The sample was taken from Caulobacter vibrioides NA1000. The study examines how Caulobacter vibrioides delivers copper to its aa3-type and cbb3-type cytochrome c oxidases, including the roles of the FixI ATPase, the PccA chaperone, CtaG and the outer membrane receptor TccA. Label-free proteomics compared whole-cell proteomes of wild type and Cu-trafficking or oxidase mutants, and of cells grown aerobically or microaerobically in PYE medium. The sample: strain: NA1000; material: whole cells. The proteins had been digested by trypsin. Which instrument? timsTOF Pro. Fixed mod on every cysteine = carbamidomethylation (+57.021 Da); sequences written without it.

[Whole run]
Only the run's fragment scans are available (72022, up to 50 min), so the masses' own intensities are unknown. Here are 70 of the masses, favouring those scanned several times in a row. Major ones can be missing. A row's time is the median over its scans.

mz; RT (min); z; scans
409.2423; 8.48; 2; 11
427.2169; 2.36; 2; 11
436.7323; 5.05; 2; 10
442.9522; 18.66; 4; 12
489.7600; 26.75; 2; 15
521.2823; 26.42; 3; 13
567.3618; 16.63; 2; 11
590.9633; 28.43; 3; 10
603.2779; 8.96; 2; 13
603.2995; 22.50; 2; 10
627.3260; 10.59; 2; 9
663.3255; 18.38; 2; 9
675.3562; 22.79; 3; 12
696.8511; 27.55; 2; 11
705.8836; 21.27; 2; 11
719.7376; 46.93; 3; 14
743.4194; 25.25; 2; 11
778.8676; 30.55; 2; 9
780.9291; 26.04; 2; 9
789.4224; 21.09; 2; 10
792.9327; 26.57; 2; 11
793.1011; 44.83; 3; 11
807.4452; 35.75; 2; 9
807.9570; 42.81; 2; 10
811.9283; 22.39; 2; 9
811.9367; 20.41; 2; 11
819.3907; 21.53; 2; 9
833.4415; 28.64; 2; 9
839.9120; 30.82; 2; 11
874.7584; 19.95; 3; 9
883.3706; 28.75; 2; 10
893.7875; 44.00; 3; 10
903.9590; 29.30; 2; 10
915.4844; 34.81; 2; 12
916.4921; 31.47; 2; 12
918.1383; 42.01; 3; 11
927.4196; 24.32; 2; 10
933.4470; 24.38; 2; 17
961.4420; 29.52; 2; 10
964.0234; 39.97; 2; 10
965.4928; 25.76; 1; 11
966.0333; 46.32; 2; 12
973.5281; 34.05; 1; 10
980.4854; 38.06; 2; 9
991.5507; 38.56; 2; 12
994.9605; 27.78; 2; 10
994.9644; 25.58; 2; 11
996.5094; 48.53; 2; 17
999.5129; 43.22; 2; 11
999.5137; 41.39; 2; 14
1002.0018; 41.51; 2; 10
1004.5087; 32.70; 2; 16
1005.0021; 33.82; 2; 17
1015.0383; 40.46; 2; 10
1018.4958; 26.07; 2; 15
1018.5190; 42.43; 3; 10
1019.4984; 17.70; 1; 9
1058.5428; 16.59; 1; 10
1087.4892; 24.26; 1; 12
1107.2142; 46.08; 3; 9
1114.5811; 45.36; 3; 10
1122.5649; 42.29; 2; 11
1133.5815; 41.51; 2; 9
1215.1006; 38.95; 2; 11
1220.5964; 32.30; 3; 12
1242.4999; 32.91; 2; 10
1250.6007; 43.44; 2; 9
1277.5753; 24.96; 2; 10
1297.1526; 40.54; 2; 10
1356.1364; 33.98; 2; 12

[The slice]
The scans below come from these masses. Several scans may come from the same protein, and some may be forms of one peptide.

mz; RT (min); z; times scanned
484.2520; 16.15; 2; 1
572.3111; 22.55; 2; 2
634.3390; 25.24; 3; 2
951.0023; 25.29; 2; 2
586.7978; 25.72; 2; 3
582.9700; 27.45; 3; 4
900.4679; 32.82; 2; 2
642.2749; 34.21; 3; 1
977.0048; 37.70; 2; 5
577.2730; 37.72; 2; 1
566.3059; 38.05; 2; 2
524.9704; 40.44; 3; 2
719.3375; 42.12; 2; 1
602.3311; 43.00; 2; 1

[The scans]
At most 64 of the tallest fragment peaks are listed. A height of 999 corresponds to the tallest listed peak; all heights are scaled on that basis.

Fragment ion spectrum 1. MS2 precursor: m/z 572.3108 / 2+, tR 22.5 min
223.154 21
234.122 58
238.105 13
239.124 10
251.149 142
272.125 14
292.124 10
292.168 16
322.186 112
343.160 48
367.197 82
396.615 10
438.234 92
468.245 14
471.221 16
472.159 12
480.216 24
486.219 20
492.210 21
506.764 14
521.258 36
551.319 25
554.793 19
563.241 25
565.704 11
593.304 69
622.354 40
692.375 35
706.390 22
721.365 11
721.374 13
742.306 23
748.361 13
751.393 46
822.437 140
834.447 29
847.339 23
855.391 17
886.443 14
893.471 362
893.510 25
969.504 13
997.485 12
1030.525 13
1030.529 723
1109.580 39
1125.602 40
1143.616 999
ID: no peptide assigned

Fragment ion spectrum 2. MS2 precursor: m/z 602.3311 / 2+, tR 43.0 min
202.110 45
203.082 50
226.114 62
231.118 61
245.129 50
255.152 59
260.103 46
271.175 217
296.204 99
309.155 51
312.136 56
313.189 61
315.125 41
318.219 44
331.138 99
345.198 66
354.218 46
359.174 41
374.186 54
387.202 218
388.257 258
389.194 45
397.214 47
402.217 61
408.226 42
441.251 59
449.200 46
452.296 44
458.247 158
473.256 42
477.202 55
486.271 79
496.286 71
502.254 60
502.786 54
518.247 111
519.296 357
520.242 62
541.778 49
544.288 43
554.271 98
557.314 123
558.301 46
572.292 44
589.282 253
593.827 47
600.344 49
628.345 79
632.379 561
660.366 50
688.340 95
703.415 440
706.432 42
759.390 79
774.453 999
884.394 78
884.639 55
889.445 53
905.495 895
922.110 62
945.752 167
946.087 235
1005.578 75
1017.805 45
ID: GAAVMAALMAVAK (99%)
Source protein: DUF2332 domain-containing protein (CCNA_03246, A0A0H3CCU0)
Peak annotations: 774.45: y8; 905.50: y9; 632.38: y6; 703.42: y7; 519.30: y5; 388.26: y4; 554.27: b7-H2O; 231.12: int VM; 502.79: y10++; 593.83: prec-NH3++; 572.29: b7; 544.29: a7

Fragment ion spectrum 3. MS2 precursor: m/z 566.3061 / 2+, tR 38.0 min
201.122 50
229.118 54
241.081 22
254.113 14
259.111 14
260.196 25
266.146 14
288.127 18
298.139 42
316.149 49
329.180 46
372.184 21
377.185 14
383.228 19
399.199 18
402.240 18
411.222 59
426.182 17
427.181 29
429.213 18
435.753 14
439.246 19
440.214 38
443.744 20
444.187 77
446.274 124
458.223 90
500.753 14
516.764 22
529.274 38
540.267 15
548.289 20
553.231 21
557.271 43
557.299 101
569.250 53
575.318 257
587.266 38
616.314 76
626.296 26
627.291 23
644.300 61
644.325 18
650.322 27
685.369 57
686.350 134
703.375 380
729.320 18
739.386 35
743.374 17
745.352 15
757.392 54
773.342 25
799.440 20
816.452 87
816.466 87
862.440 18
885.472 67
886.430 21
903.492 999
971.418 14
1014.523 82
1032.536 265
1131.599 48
ID: VESIQEWLK (99%)
Source protein: Small ribosomal subunit protein bS16 (rpsP, B8GVS9)
Peak annotations: 903.49: y7; 703.38: y5; 1032.54: y8; 575.32: y4; 686.35: y5-NH3; 446.27: y3; 557.30: b5; 458.22: int ESIQ; 816.47: y6; 1014.52: y8-H2O; 444.19: int QEW; 885.47: y7-H2O; 411.22: b4-H2O; 685.37: y5-H2O; 229.12: b2; 201.12: a2; 316.15: b3; 1131.60: prec; 329.18: int SIQ; 557.27: int IQEW; 298.14: b3-H2O; 260.20: y2; 516.76: y8++; 799.44: y6-NH3; 443.74: y7-NH3++; 429.21: int EWL; 540.27: b5-NH3

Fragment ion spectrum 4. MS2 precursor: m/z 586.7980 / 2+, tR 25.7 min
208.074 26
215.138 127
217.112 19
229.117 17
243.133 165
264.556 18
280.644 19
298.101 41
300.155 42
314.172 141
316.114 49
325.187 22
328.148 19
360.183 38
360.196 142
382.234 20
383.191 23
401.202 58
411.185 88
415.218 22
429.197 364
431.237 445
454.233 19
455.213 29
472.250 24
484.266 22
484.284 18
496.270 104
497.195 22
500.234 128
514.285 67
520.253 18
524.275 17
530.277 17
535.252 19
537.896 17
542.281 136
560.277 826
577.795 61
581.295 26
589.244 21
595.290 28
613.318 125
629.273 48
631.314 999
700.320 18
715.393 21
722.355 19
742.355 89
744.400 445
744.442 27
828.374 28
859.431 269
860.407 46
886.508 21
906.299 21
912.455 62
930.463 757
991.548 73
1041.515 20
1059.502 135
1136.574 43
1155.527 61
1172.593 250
ID: LEADLAEAGAGR (99%)
Source protein: Copper resistance protein B (CCNA_01016, A0A0H3C699)
Peak annotations: 631.31: y7; 560.28: y6; 930.46: y10; 744.40: y8; 431.24: y5; 429.20: b4; 859.43: y9; 1172.59: prec; 243.13: b2; 360.20: y4; 314.17: b3; 542.28: b5; 1059.50: y11; 215.14: a2; 613.32: b6; 742.36: b7; 411.19: b4-H2O; 514.29: a5; 912.46: y10-H2O; 577.80: prec-H2O++; 401.20: a4; 316.11: int EAD; 300.16: int ADL; 298.10: int EAD-H2O; 280.64: y6++; 524.28: b5-H2O; 229.12: int DL

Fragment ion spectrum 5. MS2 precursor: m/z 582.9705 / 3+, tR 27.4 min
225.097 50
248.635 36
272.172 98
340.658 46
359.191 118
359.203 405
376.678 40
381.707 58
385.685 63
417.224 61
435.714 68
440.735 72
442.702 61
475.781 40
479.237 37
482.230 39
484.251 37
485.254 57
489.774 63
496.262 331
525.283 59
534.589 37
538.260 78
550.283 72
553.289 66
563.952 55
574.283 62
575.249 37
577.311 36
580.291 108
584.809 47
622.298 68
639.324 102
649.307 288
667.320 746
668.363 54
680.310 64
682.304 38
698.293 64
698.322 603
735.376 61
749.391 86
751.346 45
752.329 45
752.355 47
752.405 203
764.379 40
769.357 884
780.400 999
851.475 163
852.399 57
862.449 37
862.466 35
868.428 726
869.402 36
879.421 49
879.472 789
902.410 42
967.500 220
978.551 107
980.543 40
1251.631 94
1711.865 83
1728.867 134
ID: RPYYSIVVADSHSPR (99%)
Source protein: Small ribosomal subunit protein bS16 (rpsP, B8GVS9)
Peak annotations: 780.40: b6; 769.36: y7; 879.47: b7; 667.32: b5; 868.43: y8; 698.32: y6; 359.20: y3; 496.26: y4; 649.31: b5-H2O; 967.50: y9; 752.41: a6; 851.48: a7; 580.29: b4; 639.32: a5; 272.17: y2; 1251.63: b11; 680.31: y6-H2O; 489.77: b8++; 417.22: b3; 225.10: int SH; 340.66: y6-H2O++; 751.35: y7-H2O; 752.33: y7-NH3; 484.25: y9++; 479.24: y4-NH3; 862.45: b7-NH3; 248.64: y4++

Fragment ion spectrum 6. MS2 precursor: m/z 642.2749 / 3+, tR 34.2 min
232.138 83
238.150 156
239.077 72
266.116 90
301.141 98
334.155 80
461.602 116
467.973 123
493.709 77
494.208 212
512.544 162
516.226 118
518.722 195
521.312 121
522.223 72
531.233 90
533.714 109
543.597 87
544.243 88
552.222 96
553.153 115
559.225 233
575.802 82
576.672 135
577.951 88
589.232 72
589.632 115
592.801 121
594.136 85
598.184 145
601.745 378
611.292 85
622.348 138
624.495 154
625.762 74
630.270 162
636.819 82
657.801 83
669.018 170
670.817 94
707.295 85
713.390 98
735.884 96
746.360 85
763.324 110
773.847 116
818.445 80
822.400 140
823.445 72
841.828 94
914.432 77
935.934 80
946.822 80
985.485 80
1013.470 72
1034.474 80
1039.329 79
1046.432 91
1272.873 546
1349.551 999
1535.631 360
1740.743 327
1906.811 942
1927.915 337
ID: QGGFWFTDHGCSTPDGR (90%)
Source protein: Gluconolactonase (CCNA_02212, A0A0H3CBG7)
Peak annotations: 1349.55: y12; 601.75: y11++; 1535.63: y13; 559.23: b5-NH3; 232.14: y2; 493.71: y9++

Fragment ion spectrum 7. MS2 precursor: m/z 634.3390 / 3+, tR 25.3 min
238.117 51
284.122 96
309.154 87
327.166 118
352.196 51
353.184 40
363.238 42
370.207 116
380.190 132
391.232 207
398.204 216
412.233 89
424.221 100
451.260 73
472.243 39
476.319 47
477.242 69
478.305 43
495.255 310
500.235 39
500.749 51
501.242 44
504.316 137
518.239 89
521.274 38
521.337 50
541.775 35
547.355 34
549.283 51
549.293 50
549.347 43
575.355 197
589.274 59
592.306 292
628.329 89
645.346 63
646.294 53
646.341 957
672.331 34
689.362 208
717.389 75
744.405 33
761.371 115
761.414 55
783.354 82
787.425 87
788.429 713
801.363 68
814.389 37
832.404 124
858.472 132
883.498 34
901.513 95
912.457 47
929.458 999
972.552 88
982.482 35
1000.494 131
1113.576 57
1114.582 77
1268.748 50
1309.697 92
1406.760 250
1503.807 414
ID: APASAPPPVLAPADPHAGHK (85%); else PAASAPPPVLAPADPHAGHK (15%)
The order of two neighbouring residues is in doubt.
Source protein: Copper resistance protein B (CCNA_01016, A0A0H3C699)
Peak annotations (best match): 929.46: y9; 646.34: y6; 788.43: b9; 1503.81: y15; 495.26: b6; 592.31: b7; 1406.76: y14; 398.20: b5; 689.36: b8; 391.23: int PPPV; 575.36: int PPPVLA; 504.32: int PPPVL; 380.19: b5-H2O; 1000.49: y10; 832.40: y8; 327.17: b4; 370.21: a5; 761.37: y7; 424.22: int PASAP; 284.12: int PAD; 901.51: b10; 1309.70: y13; 412.23: y4; 518.24: int PADPH; 628.33: prec-H2O+++; 972.55: b11; 309.15: b4-H2O; 1114.58: y11 M+1; 477.24: b6-H2O; 589.27: int PADPHA; 1113.58: y11; 500.75: y10++; 549.29: y5; 478.31: int PPVLA; 353.18: int SAPP; 500.24: int PHAGH; 521.27: int PASAPP; 814.39: y8-H2O; 982.48: y10-H2O; 883.50: b10-H2O

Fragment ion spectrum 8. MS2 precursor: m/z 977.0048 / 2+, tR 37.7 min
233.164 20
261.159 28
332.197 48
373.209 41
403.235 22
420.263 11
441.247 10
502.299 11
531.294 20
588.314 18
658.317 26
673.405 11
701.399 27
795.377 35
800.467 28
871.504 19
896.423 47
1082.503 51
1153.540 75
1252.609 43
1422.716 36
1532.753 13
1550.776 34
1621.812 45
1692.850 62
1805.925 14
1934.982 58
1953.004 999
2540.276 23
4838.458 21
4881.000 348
ID: FLAAQGLVAWTHGNNPEK (99%)
Source protein: Small ribosomal subunit protein bS16 (rpsP, B8GVS9)
Peak annotations: 1953.00: prec; 1153.54: y10; 1692.85: y16; 1082.50: y9; 332.20: b3; 896.42: y8; 1621.81: y15; 1252.61: y11; 373.21: y3; 1422.72: y13; 795.38: y7; 1550.78: y14; 261.16: b2; 800.47: b8; 701.40: b7; 658.32: y6; 403.24: b4; 233.16: a2; 531.29: b5; 871.50: b9; 588.31: b6; 1805.93: y17; 1532.75: y14-H2O; 673.41: a7

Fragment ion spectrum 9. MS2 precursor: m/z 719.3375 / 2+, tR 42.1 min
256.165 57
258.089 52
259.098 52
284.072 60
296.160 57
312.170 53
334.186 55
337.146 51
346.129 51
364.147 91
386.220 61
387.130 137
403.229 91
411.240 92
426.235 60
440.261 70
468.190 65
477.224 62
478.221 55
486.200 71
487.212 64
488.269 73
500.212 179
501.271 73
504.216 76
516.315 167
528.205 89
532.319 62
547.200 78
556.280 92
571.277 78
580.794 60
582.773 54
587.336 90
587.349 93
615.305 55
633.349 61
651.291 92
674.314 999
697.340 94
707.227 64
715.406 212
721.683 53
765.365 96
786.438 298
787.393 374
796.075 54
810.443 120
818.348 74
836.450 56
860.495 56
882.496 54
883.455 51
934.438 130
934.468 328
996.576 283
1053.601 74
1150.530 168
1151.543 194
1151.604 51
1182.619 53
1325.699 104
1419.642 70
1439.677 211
ID: MGVSEFLPEDWK (90%)
Source protein: Fumarylacetoacetate hydrolase family protein (xylX, A0A0H3C4T2)
Peak annotations: 674.31: y5; 787.39: y6; 934.47: y7; 1151.54: y9 M+1; 1150.53: y9; 651.29: b6; 528.21: int PEDW; 504.22: b5; 486.20: b5-H2O
Probable co-eluting peptide: IAAEGPSALYEGPIAQAIVER, charge 3, m/z 719.05; its peaks: 256.17: b3; 403.23: y3; 516.32: y4; 587.35: y5; 715.41: y6; 1053.60: y10

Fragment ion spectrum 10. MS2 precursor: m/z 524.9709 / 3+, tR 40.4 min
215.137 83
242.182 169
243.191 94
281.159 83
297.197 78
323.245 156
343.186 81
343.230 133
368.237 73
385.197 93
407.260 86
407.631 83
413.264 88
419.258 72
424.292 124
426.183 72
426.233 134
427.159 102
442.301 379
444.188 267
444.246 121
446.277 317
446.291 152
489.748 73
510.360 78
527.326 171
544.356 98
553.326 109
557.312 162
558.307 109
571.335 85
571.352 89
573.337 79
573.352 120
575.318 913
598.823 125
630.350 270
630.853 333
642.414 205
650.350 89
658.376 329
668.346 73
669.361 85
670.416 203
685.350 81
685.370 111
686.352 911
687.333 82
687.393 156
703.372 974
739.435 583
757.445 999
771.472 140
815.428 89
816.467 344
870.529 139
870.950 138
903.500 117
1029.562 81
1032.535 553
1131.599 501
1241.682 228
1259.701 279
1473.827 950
Against scan 3, this peptide measures about 441.29 Da heavier. Shared peaks include scan 3's y3, y4, y5, y6, y7 and y8. Shifted by that mass: scan 3's b2 to 670.42 (b6 here), b3 to 757.45 (b7 here).
ID: VTLKVESIQEWLK (99%)
Source protein: Small ribosomal subunit protein bS16 (rpsP, B8GVS9)
Peak annotations: 757.45: b7; 703.37: y5; 1473.83: y12; 575.32: y4; 686.35: y5-NH3; 739.44: b7-H2O; 1032.54: y8; 1131.60: y9; 442.30: b4; 816.47: y6; 630.85: y10++ M+1; 446.28: y3; 1259.70: y10; 630.35: y10++; 444.19: int QEW; 1241.68: y10-H2O; 642.41: a6; 670.42: b6; 557.31: y4-H2O; 870.53: b8; 424.29: b4-H2O; 444.25: int KVES; 903.50: y7; 685.37: y5-H2O; 215.14: int TL; 343.19: y5-H2O++

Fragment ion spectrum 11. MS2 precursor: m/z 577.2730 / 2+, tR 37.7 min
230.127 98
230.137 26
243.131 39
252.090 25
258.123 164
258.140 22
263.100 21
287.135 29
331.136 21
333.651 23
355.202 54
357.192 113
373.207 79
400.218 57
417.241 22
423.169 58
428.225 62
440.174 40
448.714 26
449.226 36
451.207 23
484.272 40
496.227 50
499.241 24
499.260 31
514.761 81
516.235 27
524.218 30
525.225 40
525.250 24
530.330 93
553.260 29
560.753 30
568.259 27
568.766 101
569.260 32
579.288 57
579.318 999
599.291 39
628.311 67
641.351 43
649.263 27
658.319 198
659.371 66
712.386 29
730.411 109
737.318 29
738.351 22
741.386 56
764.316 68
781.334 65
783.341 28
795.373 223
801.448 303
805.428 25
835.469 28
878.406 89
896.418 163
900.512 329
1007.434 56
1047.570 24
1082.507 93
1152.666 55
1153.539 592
Relative to scan 8, this peptide measures about 799.46 Da lighter. The peaks in common include scan 8's y3, y6, y7, y8 and y9.
ID: AWTHGNNPEK (99%)
Source protein: Small ribosomal subunit protein bS16 (rpsP, B8GVS9)
Peak annotations: 1153.54: prec; 795.37: y7; 658.32: y6; 258.12: b2; 896.42: y8; 568.77: prec-NH3++; 230.13: a2; 1082.51: y9; 878.41: b8; 373.21: y3; 764.32: b7-NH3; 781.33: b7; 1007.43: b9; 355.20: y3-H2O; 496.23: b4; 553.26: b5; 568.26: prec-H2O++; 448.71: y8++; 258.14: y2-H2O

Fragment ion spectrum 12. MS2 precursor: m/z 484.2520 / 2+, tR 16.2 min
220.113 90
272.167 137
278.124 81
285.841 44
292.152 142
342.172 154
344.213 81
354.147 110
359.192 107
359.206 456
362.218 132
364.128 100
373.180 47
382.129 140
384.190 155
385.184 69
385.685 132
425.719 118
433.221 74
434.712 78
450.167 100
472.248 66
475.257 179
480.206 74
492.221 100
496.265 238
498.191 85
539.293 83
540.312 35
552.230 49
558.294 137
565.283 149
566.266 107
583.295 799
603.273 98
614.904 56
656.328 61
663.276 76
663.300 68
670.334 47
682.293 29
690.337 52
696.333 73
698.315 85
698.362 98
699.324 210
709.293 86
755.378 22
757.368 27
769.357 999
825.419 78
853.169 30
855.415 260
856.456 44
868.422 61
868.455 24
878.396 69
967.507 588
Compared with scan 5, this peptide measures about 779.40 Da lighter. The peaks in common include scan 5's y2, y3, y4, y6, y7 and y8.
ID: VVADSHSPR (99%)
Source protein: Small ribosomal subunit protein bS16 (rpsP, B8GVS9)
Peak annotations: 769.36: y7; 583.30: y5; 359.21: y3; 496.27: y4; 342.17: y3-NH3; 565.28: y5-H2O; 292.15: y5++; 272.17: y2; 425.72: y8-H2O++; 566.27: y5-NH3; 698.32: y6; 434.71: y8++; 696.33: b7; 385.18: y7++; 472.25: b5; 868.42: y8

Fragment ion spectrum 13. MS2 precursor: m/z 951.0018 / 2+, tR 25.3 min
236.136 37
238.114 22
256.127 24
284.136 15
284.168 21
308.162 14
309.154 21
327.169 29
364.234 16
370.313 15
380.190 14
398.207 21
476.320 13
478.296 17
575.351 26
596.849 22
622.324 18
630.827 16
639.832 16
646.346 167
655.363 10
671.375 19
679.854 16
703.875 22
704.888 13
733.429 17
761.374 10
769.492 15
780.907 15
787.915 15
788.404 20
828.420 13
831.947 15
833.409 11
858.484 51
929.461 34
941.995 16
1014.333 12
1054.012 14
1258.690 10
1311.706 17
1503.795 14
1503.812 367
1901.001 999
The same neutral mass as scan 7, in a different charge state and at about the same time. Shared peaks include scan 7's b4, b5, y6, y7, y9 and y15.
ID: APASAPPPVLAPADPHAGHK (90%)
Source protein: Copper resistance protein B (CCNA_01016, A0A0H3C699)
Peak annotations: 1901.00: prec; 1503.81: y15; 646.35: y6; 929.46: y9; 327.17: b4; 703.88: y14++; 284.17: y2; 309.15: b4-H2O; 398.21: b5; 942.00: prec-H2O++; 780.91: b17++; 787.92: y16++; 380.19: b5-H2O; 761.37: y7; 655.36: y13++

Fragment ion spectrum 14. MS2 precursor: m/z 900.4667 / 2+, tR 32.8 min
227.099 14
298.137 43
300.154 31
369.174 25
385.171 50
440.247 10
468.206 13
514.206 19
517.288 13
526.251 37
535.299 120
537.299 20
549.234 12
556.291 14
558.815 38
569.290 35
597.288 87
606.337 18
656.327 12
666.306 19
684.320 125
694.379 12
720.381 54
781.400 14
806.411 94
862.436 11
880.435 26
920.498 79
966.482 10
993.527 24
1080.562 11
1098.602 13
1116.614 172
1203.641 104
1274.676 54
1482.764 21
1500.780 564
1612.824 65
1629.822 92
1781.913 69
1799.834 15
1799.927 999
ID: DALAEPLALEGRFGQGR (80%)
Source protein: BatA-related transmembrane protein (CCNA_02919, A0A0H3CAB1), if the peptide is right
Peak annotations: 1799.93: prec; 1500.78: y14; 1203.64: y11; 597.29: b6; 720.38: y6; 298.14: int AEP; 569.29: a6; 300.15: b3; 1482.76: y14-H2O; 781.40: b8; 1080.56: b11

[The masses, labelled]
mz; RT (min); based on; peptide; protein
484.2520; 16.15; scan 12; VVADSHSPR; rpsP
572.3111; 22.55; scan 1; not assigned; -
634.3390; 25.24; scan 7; APASAPPPVLAPADPHAGHK; Copper resistance protein B (A0A0H3C699)
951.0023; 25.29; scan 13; APASAPPPVLAPADPHAGHK; Copper resistance protein B (A0A0H3C699)
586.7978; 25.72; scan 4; LEADLAEAGAGR; Copper resistance protein B (A0A0H3C699)
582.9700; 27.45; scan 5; RPYYSIVVADSHSPR; rpsP
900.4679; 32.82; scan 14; DALAEPLALEGRFGQGR (uncertain); BatA-related transmembrane protein (A0A0H3CAB1), if the peptide is right
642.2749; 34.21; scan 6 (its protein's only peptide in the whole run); QGGFWFTDHGCSTPDGR; Gluconolactonase (A0A0H3CBG7) (rests on one peptide)
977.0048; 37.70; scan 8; FLAAQGLVAWTHGNNPEK; rpsP
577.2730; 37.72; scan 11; AWTHGNNPEK; rpsP
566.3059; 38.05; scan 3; VESIQEWLK; rpsP
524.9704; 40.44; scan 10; VTLKVESIQEWLK; rpsP
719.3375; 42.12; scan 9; MGVSEFLPEDWK; xylX
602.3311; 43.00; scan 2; GAAVMAALMAVAK; DUF2332 domain-containing protein (A0A0H3CCU0)

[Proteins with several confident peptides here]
- Scans 3, 5, 8, 10, 11 and 12: 6 peptides of Small ribosomal subunit protein bS16 (rpsP, B8GVS9). These scans cover residues 14-28, 51-63 and 75-92 of its 165 residues.
- Scans 4, 7 and 13: 2 peptides of Copper resistance protein B (CCNA_01016, A0A0H3C699). These scans cover residues 34-53 and 241-252 of its 302 residues.